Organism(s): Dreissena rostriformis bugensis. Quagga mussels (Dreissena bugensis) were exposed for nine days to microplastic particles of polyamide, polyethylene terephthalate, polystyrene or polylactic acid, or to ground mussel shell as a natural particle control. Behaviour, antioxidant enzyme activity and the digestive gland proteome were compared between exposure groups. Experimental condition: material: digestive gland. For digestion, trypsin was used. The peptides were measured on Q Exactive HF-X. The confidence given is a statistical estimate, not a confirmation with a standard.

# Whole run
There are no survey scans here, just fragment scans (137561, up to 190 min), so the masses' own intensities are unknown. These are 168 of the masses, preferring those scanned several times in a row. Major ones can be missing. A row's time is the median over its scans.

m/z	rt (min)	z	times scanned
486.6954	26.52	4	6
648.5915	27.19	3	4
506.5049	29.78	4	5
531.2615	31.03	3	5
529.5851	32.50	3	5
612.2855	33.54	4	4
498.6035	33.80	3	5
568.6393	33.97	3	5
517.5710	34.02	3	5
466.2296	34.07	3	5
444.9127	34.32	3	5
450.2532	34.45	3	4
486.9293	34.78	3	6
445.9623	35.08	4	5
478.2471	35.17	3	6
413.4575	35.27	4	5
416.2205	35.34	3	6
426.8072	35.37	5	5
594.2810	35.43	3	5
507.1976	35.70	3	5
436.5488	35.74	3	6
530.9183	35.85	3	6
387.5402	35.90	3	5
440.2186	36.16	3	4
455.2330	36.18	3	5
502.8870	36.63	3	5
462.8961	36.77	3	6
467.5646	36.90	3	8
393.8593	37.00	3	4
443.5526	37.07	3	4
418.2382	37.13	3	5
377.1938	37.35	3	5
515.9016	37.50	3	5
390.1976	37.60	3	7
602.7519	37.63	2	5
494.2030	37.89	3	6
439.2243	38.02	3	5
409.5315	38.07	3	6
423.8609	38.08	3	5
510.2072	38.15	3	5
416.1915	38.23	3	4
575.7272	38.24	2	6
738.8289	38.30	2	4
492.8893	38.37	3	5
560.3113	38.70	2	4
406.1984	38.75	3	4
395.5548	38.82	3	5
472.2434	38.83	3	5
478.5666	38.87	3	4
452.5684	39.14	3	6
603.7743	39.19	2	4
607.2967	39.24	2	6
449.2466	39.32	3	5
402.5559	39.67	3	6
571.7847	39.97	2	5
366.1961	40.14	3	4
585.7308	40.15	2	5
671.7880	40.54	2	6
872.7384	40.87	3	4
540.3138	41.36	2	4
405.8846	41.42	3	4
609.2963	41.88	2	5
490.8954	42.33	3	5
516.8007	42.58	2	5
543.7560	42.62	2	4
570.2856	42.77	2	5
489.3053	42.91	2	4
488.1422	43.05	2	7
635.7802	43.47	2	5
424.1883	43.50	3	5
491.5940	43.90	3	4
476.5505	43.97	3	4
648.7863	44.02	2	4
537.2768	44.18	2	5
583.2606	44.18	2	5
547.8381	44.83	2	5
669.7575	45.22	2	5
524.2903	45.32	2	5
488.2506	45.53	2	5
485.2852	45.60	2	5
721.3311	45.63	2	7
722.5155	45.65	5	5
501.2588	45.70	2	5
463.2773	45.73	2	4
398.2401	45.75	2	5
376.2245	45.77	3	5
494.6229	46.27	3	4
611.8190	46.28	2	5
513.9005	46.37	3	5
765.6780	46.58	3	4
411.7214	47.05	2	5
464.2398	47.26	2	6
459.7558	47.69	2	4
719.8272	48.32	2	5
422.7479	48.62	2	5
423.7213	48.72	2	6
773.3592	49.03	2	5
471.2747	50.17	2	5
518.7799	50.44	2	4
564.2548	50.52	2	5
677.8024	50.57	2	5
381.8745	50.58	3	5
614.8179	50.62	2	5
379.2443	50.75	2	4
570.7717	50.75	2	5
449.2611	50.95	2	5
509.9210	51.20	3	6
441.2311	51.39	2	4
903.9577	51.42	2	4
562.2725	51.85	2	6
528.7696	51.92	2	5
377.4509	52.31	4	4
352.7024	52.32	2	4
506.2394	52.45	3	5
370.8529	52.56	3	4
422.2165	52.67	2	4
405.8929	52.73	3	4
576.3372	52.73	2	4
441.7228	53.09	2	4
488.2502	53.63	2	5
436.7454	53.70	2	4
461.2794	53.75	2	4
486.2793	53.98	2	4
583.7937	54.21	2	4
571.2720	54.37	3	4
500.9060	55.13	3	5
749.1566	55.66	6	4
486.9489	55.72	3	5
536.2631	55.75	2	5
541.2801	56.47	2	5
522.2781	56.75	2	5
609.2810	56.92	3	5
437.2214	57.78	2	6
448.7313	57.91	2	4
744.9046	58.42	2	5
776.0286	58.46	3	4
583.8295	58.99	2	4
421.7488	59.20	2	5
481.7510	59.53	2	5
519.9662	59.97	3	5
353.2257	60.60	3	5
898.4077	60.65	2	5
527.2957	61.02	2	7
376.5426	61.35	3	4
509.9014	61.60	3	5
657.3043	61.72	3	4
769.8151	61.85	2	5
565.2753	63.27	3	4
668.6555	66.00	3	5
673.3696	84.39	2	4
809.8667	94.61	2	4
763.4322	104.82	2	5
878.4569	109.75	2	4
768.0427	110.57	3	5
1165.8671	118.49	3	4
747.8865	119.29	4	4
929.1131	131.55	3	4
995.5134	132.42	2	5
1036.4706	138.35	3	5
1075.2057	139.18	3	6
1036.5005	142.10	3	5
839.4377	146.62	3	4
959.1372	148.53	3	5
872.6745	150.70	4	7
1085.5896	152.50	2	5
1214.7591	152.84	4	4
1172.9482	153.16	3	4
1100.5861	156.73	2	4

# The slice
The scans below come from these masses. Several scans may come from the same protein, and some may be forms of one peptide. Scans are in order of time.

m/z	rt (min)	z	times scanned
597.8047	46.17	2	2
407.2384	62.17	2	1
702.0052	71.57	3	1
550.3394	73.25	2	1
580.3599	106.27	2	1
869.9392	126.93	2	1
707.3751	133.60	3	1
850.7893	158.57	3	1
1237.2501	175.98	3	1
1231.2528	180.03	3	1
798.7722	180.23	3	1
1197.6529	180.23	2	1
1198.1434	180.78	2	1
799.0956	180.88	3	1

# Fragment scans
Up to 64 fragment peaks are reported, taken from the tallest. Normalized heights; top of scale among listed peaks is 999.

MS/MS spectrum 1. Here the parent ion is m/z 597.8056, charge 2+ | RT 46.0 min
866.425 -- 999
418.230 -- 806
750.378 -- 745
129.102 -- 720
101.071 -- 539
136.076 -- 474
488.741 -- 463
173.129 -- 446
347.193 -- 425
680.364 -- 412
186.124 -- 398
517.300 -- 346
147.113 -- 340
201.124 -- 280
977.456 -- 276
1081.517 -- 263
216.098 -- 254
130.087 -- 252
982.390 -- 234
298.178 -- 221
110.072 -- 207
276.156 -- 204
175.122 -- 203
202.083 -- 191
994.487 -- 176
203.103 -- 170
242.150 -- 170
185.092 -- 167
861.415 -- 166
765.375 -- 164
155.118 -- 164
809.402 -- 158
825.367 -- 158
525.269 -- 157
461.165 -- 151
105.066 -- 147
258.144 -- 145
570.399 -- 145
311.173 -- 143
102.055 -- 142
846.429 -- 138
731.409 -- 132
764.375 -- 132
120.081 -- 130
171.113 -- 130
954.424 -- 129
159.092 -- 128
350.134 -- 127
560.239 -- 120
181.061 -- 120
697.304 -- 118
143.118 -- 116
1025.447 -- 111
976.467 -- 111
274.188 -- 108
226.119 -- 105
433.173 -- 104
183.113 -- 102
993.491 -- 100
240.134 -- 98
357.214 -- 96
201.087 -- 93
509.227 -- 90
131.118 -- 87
Fragment annotation:
- y1, 147.11
- y2, 276.16
- y3, 347.19
- y4, 418.23
- y5, 517.30
- y6, 680.36
- y7, 809.40
- y8, 866.43
- y9, 994.49
- y10, 1081.52
- b2, 201.12
- y1-H2O, 129.10
- y1-NH3, 130.09
- y2-H2O, 258.14
- y9-H2O, 976.47
- y9-NH3, 977.46
- y9-H2O++, 488.74
- b2-H2O, 183.11
- b3-H2O, 311.17
- a2, 173.13
- VA-CO internal, 143.12
- VA internal, 171.11
- AE internal, 201.09
- SQ internal, 216.10
- VAA internal, 242.15
- GEY internal, 350.13
- immonium Q, 101.07
- immonium E, 102.06
- immonium Y, 136.08
Interpretation: LSQGEYVAAEK
Reliability: firm, 99%
Protein: Long-chain-fatty-acid--CoA ligase (DPMN_032530, A0A9D4M575, Dreissena polymorpha)

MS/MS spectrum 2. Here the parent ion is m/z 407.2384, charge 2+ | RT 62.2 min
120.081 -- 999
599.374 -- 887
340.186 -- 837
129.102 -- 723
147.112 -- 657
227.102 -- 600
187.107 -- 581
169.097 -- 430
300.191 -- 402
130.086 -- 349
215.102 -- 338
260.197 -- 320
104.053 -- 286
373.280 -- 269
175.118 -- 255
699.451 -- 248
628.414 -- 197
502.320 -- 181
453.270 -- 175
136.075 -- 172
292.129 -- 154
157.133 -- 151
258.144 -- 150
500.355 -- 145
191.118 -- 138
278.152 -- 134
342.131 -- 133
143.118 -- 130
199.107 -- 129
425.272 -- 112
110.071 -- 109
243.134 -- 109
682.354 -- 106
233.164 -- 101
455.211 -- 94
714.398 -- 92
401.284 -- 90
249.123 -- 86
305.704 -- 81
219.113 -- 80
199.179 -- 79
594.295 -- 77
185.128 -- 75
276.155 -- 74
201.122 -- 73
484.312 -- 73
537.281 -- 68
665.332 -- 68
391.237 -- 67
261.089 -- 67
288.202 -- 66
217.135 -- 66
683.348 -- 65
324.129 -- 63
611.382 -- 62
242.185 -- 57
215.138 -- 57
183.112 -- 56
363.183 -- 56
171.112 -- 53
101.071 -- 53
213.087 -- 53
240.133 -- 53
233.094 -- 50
Fragment annotation:
- y1, 147.11
- y2, 260.20
- y3, 373.28
- y4, 502.32
- y5, 599.37
- y5++, 300.19
- y6, 714.40
- b2, 215.10
- y1-H2O, 129.10
- y1-NH3, 130.09
- y2-H2O, 242.19
- y4-H2O, 484.31
- a2, 187.11
- PEL internal, 340.19
- DPE internal, 342.13
- PELI internal, 453.27
- DPEL internal, 455.21
Interpretation: VDPELIK
Reliability: firm, 99%
Protein: Dilute domain-containing protein (DPMN_039133, A0A9D4MFG9, Dreissena polymorpha)

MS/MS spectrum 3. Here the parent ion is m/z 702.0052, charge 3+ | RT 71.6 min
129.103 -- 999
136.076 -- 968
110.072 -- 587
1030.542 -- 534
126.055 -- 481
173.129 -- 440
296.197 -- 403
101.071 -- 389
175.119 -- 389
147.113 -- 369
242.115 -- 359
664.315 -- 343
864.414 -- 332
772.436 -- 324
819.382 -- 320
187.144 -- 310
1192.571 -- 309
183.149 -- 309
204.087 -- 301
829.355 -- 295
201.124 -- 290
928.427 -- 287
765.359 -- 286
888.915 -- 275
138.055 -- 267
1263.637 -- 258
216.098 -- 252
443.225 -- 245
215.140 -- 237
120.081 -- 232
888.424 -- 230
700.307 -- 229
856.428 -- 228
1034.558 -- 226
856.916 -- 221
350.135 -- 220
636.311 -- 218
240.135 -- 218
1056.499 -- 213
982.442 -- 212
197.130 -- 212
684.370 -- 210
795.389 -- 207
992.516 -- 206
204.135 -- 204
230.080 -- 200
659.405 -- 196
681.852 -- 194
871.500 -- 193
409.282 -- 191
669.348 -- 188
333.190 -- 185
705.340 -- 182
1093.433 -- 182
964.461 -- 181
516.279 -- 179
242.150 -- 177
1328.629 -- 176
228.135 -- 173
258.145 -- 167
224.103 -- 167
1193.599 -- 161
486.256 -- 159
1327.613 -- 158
Compared with scan 1, this peptide measures about 909.40 Da heavier. Recurring here: that scan's b2. Moved by the same mass: that scan's y1 to 1056.50 (y8 here), y4 to 1327.61 (y11 here).
Fragment annotation:
- y1, 175.12
- y5, 700.31
- y6, 829.36
- y7, 928.43
- y8, 1056.50
- y11, 1327.61
- y11++, 664.32
- y13++, 795.39
- y15++, 888.42
- b2, 201.12
- y5-CH4SO, 636.31
- y6-CH4SO, 765.36
- y8-CH4SO, 992.52
- y11-CH4SO, 1263.64
- y12-NH3++, 705.34
- a2, 173.13
- VAA internal, 242.15
- GEY internal, 350.14
- EKVE internal, 486.26
- immonium Q, 101.07
- immonium Y, 136.08
Interpretation: LSQGEYVAAEKVENTYM(+15.99)R
Reliability: firm, 99%
Protein: Long-chain-fatty-acid--CoA ligase (DPMN_032530, A0A9D4M575, Dreissena polymorpha)

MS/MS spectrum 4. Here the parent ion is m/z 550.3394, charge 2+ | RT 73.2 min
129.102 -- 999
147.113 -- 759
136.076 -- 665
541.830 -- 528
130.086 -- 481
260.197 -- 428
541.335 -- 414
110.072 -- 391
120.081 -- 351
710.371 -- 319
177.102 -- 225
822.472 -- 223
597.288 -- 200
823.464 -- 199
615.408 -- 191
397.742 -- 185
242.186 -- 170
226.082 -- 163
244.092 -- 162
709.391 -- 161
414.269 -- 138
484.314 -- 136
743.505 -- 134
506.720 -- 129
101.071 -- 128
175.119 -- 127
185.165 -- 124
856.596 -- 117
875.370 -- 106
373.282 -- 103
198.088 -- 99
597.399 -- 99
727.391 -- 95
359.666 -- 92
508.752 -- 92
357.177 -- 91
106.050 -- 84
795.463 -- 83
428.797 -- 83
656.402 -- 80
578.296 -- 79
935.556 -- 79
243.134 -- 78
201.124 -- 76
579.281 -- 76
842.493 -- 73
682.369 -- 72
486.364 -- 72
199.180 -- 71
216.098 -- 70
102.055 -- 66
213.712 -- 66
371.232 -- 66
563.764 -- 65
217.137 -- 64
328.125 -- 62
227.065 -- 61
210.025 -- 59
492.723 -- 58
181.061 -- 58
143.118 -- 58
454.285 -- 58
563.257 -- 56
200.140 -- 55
Fragment annotation:
- y1, 147.11
- y2, 260.20
- y3, 373.28
- y4, 486.36
- y5, 615.41
- y6, 743.51
- y7++, 428.80
- b2, 244.09
- b3, 357.18
- b6, 727.39
- y1-H2O, 129.10
- y1-NH3, 130.09
- y2-H2O, 242.19
- y5-H2O, 597.40
- b2-H2O, 226.08
- b2-NH3, 227.07
- b5-NH3, 597.29
- b6-H2O, 709.39
- b6-NH3, 710.37
- b7-H2O, 822.47
- b7-NH3, 823.46
- b8-H2O, 935.56
- a1, 101.07
- a2, 216.10
- prec-H2O++, 541.34
- prec-NH3++, 541.83
- EI internal, 243.13
- LKE internal, 371.23
- LKEI internal, 484.31
- immonium E, 102.06
Interpretation: QDLKEIILK
Reliability: firm, 99%
Protein: Long-chain-fatty-acid--CoA ligase (DPMN_032530, A0A9D4M575, Dreissena polymorpha)

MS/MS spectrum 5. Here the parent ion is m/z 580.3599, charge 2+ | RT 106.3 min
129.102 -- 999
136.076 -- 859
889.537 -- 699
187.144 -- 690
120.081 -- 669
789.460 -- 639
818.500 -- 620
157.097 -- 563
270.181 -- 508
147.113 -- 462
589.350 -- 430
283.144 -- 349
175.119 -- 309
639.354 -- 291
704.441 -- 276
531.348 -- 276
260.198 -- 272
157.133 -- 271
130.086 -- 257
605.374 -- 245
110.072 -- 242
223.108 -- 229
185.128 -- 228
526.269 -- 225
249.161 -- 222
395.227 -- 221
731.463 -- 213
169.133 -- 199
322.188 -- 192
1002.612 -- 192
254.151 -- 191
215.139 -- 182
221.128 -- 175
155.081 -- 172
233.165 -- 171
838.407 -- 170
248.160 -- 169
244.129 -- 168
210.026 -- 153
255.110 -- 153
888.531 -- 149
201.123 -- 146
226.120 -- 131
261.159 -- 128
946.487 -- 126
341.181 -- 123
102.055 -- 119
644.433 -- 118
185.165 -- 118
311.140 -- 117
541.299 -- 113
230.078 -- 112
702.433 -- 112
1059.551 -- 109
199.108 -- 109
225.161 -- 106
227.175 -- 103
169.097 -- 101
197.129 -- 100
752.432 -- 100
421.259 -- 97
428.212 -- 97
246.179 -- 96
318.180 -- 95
Fragment annotation:
- y1, 147.11
- y2, 260.20
- y5, 531.35
- y6, 644.43
- y7, 731.46
- y8, 818.50
- y9, 889.54
- y10, 1002.61
- b2, 157.10
- b3, 270.18
- y1-NH3, 130.09
- a2, 129.10
Interpretation: GVIASSLGTILK isolated at M+1
Reliability: firm, 99%
Protein: CTP synthase (DPMN_056411, A0A9D4CRP4, Dreissena polymorpha)

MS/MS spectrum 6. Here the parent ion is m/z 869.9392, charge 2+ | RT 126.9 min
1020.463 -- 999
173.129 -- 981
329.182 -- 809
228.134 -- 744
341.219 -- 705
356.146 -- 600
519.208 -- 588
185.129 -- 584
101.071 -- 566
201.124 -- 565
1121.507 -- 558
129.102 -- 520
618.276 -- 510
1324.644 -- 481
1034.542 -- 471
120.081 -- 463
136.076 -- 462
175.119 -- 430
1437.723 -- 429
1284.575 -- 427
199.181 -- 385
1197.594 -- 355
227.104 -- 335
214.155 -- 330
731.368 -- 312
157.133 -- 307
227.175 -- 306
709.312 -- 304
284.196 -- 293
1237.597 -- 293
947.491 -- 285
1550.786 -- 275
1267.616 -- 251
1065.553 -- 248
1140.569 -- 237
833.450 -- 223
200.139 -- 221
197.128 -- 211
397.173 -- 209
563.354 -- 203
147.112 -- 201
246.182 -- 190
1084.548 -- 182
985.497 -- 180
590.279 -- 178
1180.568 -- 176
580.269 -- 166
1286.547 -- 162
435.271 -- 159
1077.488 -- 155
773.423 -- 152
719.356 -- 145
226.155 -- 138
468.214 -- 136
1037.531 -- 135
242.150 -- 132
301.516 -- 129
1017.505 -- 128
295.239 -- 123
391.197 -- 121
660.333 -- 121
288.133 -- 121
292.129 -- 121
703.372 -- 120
Fragment annotation:
- y1, 175.12
- y4, 580.27
- y5, 709.31
- y8, 1020.46
- y9, 1121.51
- y10, 1284.58
- b2, 227.18
- b3, 341.22
- a2, 199.18
- NLY internal, 391.20
- immonium F, 120.08
- immonium Y, 136.08
Interpretation: ILNLYTPVDEFEER isolated at M+1
Reliability: firm, 99%
Protein: Dilute domain-containing protein (DPMN_039133, A0A9D4MFG9, Dreissena polymorpha)

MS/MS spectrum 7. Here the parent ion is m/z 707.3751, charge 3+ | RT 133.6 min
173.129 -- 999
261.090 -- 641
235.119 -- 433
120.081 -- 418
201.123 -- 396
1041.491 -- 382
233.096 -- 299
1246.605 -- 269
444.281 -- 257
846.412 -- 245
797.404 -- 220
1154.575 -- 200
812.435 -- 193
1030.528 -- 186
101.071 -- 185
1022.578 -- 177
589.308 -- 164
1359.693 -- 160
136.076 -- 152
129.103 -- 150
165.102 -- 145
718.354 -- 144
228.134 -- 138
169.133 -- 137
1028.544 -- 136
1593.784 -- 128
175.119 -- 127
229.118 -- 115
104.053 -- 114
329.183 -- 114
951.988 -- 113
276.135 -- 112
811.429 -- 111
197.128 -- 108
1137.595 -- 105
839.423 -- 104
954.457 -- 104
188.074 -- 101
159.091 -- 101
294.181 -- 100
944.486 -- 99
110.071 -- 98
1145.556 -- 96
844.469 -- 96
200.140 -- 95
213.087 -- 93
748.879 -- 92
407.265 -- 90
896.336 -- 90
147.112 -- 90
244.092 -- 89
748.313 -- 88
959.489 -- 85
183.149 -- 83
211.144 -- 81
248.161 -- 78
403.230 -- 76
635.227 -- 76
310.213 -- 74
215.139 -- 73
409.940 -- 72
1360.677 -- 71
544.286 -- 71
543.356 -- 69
Fragment annotation:
- y1, 175.12
- y3, 403.23
- y4, 589.31
- y5, 718.35
- y6, 846.41
- y7, 959.49
- y8, 1030.53
- y9, 1145.56
- y10, 1246.61
- y11, 1359.69
- y12++, 748.88
- y13++, 797.40
- b2, 201.12
- b3, 329.18
- y16-NH3++, 951.99
- a2, 173.13
- immonium Q, 101.07
- immonium H, 110.07
- immonium W, 159.09
Interpretation: TVQVVPHITDAIQEWVER
Reliability: firm, 99%
Protein: CTP synthase (DPMN_056411, A0A9D4CRP4, Dreissena polymorpha)

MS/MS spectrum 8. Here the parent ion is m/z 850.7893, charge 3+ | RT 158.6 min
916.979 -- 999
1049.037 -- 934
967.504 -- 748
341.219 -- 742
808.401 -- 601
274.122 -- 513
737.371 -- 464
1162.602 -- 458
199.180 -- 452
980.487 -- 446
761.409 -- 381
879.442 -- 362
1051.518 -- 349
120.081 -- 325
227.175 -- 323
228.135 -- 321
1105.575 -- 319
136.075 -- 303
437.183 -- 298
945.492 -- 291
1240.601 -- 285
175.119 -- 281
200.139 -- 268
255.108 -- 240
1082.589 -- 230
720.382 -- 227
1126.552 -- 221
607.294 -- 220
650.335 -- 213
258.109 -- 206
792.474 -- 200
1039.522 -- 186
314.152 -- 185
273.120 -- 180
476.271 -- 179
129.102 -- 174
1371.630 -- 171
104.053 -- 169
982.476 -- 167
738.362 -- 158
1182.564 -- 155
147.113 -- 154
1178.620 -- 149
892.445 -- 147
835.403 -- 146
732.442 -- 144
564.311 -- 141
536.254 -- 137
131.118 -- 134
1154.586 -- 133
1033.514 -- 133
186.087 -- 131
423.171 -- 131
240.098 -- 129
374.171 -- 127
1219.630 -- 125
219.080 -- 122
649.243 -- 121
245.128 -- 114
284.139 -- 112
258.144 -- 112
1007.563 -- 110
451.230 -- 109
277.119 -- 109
Fragment annotation:
- y1, 175.12
- y6, 732.44
- y12++, 761.41
- y15++, 916.98
- y16++, 967.50
- y17++, 1049.04
- y18++, 1105.58
- y19++, 1162.60
- b2, 227.18
- b3, 341.22
- a2, 199.18
- immonium F, 120.08
- immonium Y, 136.08
Interpretation: ILNLYTPVDEFEERVPISFIR
Reliability: good, 90%
Protein: Dilute domain-containing protein (DPMN_039133, A0A9D4MFG9, Dreissena polymorpha)
Further peaks fit a co-eluting peptide: LC(+57.02)YVALDFEQEMATAASSSSLEK (3+, m/z 850.73): y1 147.11, b2 274.12, b3 437.18, y4 476.27, b4 536.25, b5 607.29, y6 650.34, y7 737.37, y8 808.40, b7 835.40, y9 879.44, y10 980.49, b8 982.48, y12 1182.56

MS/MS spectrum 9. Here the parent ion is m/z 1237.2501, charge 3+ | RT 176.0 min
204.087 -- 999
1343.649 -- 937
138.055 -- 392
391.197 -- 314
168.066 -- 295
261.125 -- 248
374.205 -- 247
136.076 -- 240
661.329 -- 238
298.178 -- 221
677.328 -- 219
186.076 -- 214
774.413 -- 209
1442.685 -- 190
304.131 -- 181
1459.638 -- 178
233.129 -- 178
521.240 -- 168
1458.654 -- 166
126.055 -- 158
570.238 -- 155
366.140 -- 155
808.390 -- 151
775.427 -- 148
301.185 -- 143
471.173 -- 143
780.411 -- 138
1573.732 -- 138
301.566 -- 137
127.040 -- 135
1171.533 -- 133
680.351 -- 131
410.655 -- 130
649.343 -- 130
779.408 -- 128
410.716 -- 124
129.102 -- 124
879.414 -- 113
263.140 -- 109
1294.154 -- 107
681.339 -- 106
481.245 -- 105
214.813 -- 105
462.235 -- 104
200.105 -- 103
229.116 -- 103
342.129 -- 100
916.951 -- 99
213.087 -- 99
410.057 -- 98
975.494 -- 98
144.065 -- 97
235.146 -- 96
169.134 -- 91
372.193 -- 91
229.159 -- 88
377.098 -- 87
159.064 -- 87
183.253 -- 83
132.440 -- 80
Fragment annotation:
- y5, 661.33
- y6, 774.41
- y11, 1343.65
- b2, 263.14
- b4, 462.24
- b7, 779.41
- b13, 1458.65
- y1-H2O, 129.10
- a2, 235.15
- M(+15.99)GV internal, 304.13
- PDE internal, 342.13
- PYL internal, 374.21
- PDEE internal, 471.17
- PYLM(+15.99) internal, 521.24
- PDEEV internal, 570.24
- PYLM(+15.99)GV internal, 677.33
- immonium Y, 136.08
- b7 13C, 780.41
Interpretation: YVAQAFVEGDSYQPYLM(+15.99)GVMVPDEEVIQEWAK isolated at M+2
Reliability: fair, 65%
Runners-up: YVAQAFVEGDSYQPYLMGVM(+15.99)VPDEEVIQEWAK isolated at M+2 (speculative, 15%); YVAQAFVEGDSYQP(+15.99)YLMGVMVPDEEVIQEWAK isolated at M+2 (speculative, 10%)
The doubt is over which residue is modified.
Protein: Long-chain-fatty-acid--CoA ligase (DPMN_032530, A0A9D4M575, Dreissena polymorpha)

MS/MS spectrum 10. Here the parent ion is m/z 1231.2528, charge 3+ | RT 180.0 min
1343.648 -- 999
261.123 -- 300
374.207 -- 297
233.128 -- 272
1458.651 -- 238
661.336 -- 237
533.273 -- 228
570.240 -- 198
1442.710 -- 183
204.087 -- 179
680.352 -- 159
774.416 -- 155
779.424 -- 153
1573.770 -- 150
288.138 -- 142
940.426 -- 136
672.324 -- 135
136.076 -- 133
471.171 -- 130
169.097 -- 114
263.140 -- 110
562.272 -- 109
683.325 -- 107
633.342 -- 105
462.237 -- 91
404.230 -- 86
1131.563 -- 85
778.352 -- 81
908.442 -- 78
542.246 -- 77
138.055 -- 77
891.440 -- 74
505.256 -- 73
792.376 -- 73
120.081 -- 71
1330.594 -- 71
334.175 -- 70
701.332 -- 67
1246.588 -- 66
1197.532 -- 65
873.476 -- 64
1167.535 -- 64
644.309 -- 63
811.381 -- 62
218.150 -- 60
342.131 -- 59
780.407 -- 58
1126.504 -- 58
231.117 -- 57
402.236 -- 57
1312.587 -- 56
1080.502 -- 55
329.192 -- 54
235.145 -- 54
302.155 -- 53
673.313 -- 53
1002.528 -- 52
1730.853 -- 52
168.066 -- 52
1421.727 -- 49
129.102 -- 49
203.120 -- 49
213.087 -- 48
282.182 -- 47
Fragment annotation:
- y2, 218.15
- y3, 404.23
- y5, 661.34
- y6, 774.42
- y7, 873.48
- y8, 1002.53
- y9, 1131.56
- y10, 1246.59
- y11, 1343.65
- y11++, 672.32
- y12, 1442.71
- y13, 1573.77
- b2, 263.14
- b3, 334.18
- b4, 462.24
- b5, 533.27
- b6, 680.35
- b7, 779.42
- b8, 908.44
- b10, 1080.50
- b11, 1167.54
- b12, 1330.59
- b13, 1458.65
- y1-H2O, 129.10
- y5-NH3, 644.31
- b8-NH3, 891.44
- b12-H2O, 1312.59
- a2, 235.15
- VM-CO internal, 203.12
- PD internal, 213.09
- VM internal, 231.12
- PY-CO internal, 233.13
- PY internal, 261.12
- MGV internal, 288.14
- LMG internal, 302.16
- PDE internal, 342.13
- PYL internal, 374.21
- PDEE internal, 471.17
- PYLMG internal, 562.27
- PDEEV internal, 570.24
- PDEEVI internal, 683.33
- immonium F, 120.08
- immonium Y, 136.08
Interpretation: YVAQAFVEGDSYQPYLMGVMVPDEEVIQEWAK
Reliability: firm, 99%
Protein: Long-chain-fatty-acid--CoA ligase (DPMN_032530, A0A9D4M575, Dreissena polymorpha)

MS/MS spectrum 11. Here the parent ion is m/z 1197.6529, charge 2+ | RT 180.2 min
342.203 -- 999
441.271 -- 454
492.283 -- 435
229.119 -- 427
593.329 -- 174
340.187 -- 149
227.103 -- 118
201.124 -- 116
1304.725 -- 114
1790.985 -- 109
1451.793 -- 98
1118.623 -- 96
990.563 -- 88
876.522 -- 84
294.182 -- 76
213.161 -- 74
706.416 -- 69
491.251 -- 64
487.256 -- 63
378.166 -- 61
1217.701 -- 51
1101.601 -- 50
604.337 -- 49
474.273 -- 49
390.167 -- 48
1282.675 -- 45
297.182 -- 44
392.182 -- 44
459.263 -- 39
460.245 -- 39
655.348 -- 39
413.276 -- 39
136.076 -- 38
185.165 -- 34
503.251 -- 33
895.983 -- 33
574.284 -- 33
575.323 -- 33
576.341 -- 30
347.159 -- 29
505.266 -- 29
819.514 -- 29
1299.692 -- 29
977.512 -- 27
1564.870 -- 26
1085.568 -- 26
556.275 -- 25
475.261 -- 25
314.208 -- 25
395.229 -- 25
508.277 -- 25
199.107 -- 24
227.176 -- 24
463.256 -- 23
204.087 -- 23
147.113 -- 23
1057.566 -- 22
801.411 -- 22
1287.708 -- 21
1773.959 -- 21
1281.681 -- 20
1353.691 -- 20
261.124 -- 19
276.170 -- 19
Fragment annotation:
- y1, 147.11
- y2, 294.18
- y3, 395.23
- y4, 492.28
- y5, 593.33
- y6, 706.42
- y8, 876.52
- y9, 990.56
- y10, 1118.62
- y11, 1217.70
- y12, 1304.73
- y13, 1451.79
- y14, 1564.87
- y16, 1790.99
- y16++, 895.98
- y17++, 977.51
- b2, 229.12
- b4, 441.27
- b5, 604.34
- y2-H2O, 276.17
- y4-H2O, 474.27
- y4-NH3, 475.26
- y5-H2O, 575.32
- y10-NH3, 1101.60
- y12-NH3, 1287.71
- y16-NH3, 1773.96
- a2, 201.12
- a4, 413.28
- a5, 576.34
- IV-CO internal, 185.17
- TP internal, 199.11
- IV internal, 213.16
- PE internal, 227.10
- LL internal, 227.18
- YP internal, 261.12
- PEL internal, 340.19
- YPE internal, 390.17
- PELF internal, 487.26
- LYPE internal, 503.25
- PELFS internal, 574.28
- immonium Y, 136.08
Interpretation: DIVLYPELFSVQNGLLTPTFK
Reliability: good, 90%
Runners-up: DILVYPELFSVQNGLLTPTFK (speculative, 10%)
Two adjacent residues could be the other way round.
Protein: Long-chain-fatty-acid--CoA ligase (DPMN_032530, A0A9D4M575, Dreissena polymorpha)

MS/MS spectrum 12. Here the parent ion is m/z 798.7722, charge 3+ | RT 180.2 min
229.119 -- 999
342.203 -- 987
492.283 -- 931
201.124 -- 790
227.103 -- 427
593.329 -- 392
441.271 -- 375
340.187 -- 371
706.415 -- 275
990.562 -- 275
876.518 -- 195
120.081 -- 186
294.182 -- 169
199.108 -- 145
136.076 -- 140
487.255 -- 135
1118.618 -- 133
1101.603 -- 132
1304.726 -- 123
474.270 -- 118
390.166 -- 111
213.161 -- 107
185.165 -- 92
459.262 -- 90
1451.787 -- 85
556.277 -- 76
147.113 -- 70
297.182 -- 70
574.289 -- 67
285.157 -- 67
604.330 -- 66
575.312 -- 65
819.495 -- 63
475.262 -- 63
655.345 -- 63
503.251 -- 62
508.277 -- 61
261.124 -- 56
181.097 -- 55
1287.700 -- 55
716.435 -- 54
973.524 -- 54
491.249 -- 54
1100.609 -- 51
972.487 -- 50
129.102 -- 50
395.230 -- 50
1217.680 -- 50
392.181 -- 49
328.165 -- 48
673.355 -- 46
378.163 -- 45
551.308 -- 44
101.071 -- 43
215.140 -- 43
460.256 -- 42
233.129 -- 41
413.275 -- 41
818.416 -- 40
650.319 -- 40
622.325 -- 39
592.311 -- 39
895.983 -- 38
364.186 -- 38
The same neutral mass as scan 11, in a different charge state and at about the same time. The peaks in common include scan 11's y6, y8, y9, y10, y11, y12, y13 and y16++.
Fragment annotation:
- y1, 147.11
- y2, 294.18
- y3, 395.23
- y4, 492.28
- y5, 593.33
- y6, 706.42
- y7, 819.50
- y8, 876.52
- y9, 990.56
- y10, 1118.62
- y11, 1217.68
- y12, 1304.73
- y13, 1451.79
- y16++, 895.98
- b2, 229.12
- b4, 441.27
- b5, 604.33
- y1-H2O, 129.10
- y4-H2O, 474.27
- y4-NH3, 475.26
- y5-H2O, 575.31
- y9-NH3, 973.52
- y10-H2O, 1100.61
- y10-NH3, 1101.60
- y10-NH3++, 551.31
- y12-NH3, 1287.70
- a2, 201.12
- a4, 413.28
- TP-H2O internal, 181.10
- IV-CO internal, 185.17
- TP internal, 199.11
- IV internal, 213.16
- LT internal, 215.14
- PE internal, 227.10
- YP-CO internal, 233.13
- YP internal, 261.12
- NGL internal, 285.16
- PEL internal, 340.19
- YPE internal, 390.17
- PELF internal, 487.26
- LYPE internal, 503.25
- PELFS internal, 574.29
- PELFSV internal, 673.36
- immonium Q, 101.07
- immonium F, 120.08
- immonium Y, 136.08
Interpretation: DIVLYPELFSVQNGLLTPTFK
Reliability: good, 95%
Runners-up: DILVYPELFSVQNGLLTPTFK (speculative, 5%)
Two adjacent residues could be the other way round.
Protein: Long-chain-fatty-acid--CoA ligase (DPMN_032530, A0A9D4M575, Dreissena polymorpha)

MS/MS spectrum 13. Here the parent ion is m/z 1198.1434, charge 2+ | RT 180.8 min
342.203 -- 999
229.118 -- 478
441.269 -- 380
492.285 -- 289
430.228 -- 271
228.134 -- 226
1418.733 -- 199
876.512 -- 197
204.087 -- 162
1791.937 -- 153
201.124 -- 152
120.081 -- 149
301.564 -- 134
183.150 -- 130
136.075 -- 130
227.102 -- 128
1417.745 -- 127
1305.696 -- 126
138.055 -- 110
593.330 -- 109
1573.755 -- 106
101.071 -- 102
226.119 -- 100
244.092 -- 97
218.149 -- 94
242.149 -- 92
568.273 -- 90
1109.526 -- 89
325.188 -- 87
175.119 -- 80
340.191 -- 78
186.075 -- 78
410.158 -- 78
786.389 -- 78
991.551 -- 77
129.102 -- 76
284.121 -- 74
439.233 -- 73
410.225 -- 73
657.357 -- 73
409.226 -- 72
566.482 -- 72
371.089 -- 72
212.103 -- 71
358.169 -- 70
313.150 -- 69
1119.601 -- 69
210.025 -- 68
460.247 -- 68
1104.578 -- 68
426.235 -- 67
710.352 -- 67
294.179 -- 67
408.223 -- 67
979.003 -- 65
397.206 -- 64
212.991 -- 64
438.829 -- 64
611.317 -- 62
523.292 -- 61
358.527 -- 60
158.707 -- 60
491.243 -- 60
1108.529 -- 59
Relative to scan 12, the neutral mass is about 0.98 Da heavier. The peaks in common include that scan's b2, b4, y2, y4, y5 and y8. Shifted by that mass: scan 12's y9 to 991.55, y10 to 1119.60, y12 to 1305.70.
Fragment annotation:
- y2, 294.18
- y4, 492.29
- y5, 593.33
- y8, 876.51
- y9, 991.55
- y10, 1119.60
- y12, 1305.70
- y16, 1791.94
- b2, 229.12
- b4, 441.27
- y1-H2O, 129.10
- a2, 201.12
- immonium Q, 101.07
- immonium F, 120.08
- immonium Y, 136.08
Interpretation: DIVLYPELFSVQN(+0.98)GLLTPTFK
Reliability: good, 90%
Runners-up: DILVYPELFSVQN(+0.98)GLLTPTFK (speculative, 5%)
Two adjacent residues could be the other way round.
Protein: Long-chain-fatty-acid--CoA ligase (DPMN_032530, A0A9D4M575, Dreissena polymorpha)

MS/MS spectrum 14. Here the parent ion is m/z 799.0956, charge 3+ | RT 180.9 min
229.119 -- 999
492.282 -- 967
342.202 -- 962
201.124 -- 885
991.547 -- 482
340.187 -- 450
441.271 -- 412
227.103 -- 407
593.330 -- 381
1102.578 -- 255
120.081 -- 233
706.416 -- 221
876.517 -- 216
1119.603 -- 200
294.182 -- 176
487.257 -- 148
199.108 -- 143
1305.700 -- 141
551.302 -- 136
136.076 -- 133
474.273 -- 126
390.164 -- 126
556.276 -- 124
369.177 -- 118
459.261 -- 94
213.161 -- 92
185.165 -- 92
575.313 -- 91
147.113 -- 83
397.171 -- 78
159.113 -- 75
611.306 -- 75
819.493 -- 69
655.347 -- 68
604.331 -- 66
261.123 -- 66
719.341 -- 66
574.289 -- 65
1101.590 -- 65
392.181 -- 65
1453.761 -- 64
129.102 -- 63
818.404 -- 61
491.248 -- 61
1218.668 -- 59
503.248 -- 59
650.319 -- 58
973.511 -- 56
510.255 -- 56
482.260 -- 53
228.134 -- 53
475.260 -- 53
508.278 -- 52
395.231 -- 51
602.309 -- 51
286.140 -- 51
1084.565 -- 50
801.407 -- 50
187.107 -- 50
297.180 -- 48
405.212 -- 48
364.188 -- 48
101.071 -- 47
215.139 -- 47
The same neutral mass as scan 13, at another charge and at about the same time. Recurring here: scan 13's b4, y2, y4, y5, y8, y9, y10 and y12.
Fragment annotation:
- y1, 147.11
- y2, 294.18
- y3, 395.23
- y4, 492.28
- y5, 593.33
- y6, 706.42
- y7, 819.49
- y8, 876.52
- y9, 991.55
- y10, 1119.60
- y11, 1218.67
- y12, 1305.70
- b2, 229.12
- b4, 441.27
- b5, 604.33
- y1-H2O, 129.10
- y4-H2O, 474.27
- y4-NH3, 475.26
- y5-H2O, 575.31
- y10-H2O, 1101.59
- y10-NH3, 1102.58
- y10-H2O++, 551.30
- a2, 201.12
- SV-CO internal, 159.11
- IV-CO internal, 185.17
- SV internal, 187.11
- TP internal, 199.11
- IV internal, 213.16
- LT internal, 215.14
- PE internal, 227.10
- VQ internal, 228.13
- YP internal, 261.12
- N(+0.98)GL internal, 286.14
- PEL internal, 340.19
- YPE internal, 390.16
- PELF internal, 487.26
- LYPE internal, 503.25
- PELFS internal, 574.29
- immonium Q, 101.07
- immonium F, 120.08
- immonium Y, 136.08
Interpretation: DIVLYPELFSVQN(+0.98)GLLTPTFK
Reliability: good, 90%
Runners-up: DILVYPELFSVQN(+0.98)GLLTPTFK (speculative, 5%)
Two adjacent residues could be the other way round.
Protein: Long-chain-fatty-acid--CoA ligase (DPMN_032530, A0A9D4M575, Dreissena polymorpha)

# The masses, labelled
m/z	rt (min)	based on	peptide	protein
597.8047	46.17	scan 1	LSQGEYVAAEK	Long-chain-fatty-acid--CoA ligase (A0A9D4M575)
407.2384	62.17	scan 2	VDPELIK	Dilute domain-containing protein (A0A9D4MFG9)
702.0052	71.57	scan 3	LSQGEYVAAEKVENTYM(+15.99)R	Long-chain-fatty-acid--CoA ligase (A0A9D4M575)
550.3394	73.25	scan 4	QDLKEIILK	Long-chain-fatty-acid--CoA ligase (A0A9D4M575)
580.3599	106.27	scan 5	GVIASSLGTILK isolated at M+1	CTP synthase (A0A9D4CRP4)
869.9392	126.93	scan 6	ILNLYTPVDEFEER isolated at M+1	Dilute domain-containing protein (A0A9D4MFG9)
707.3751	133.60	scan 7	TVQVVPHITDAIQEWVER	CTP synthase (A0A9D4CRP4)
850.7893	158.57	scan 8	ILNLYTPVDEFEERVPISFIR	Dilute domain-containing protein (A0A9D4MFG9)
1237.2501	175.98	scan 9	YVAQAFVEGDSYQPYLM(+15.99)GVMVPDEEVIQEWAK isolated at M+2 (site uncertain)	Long-chain-fatty-acid--CoA ligase (A0A9D4M575)
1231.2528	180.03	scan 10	YVAQAFVEGDSYQPYLMGVMVPDEEVIQEWAK	Long-chain-fatty-acid--CoA ligase (A0A9D4M575)
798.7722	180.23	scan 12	DIVLYPELFSVQNGLLTPTFK	Long-chain-fatty-acid--CoA ligase (A0A9D4M575)
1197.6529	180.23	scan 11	DIVLYPELFSVQNGLLTPTFK	Long-chain-fatty-acid--CoA ligase (A0A9D4M575)
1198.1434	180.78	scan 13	DIVLYPELFSVQN(+0.98)GLLTPTFK	Long-chain-fatty-acid--CoA ligase (A0A9D4M575)
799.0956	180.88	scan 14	DIVLYPELFSVQN(+0.98)GLLTPTFK	Long-chain-fatty-acid--CoA ligase (A0A9D4M575)

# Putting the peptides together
- Scans 1, 3, 4, 9, 10, 11, 12, 13 and 14: 5 peptides of Long-chain-fatty-acid--CoA ligase (DPMN_032530, A0A9D4M575, Dreissena polymorpha). These scans cover residues 554-571, 574-605, 620-628 and 647-667 of its 692 residues.
- Scans 2, 6 and 8: 3 peptides of Dilute domain-containing protein (DPMN_039133, A0A9D4MFG9, Dreissena polymorpha). These scans cover residues 249-255 and 350-370 of its 425 residues.
- Scans 5 and 7: 2 peptides of CTP synthase (DPMN_056411, A0A9D4CRP4, Dreissena polymorpha). These scans cover residues 17-28 and 110-127 of its 609 residues.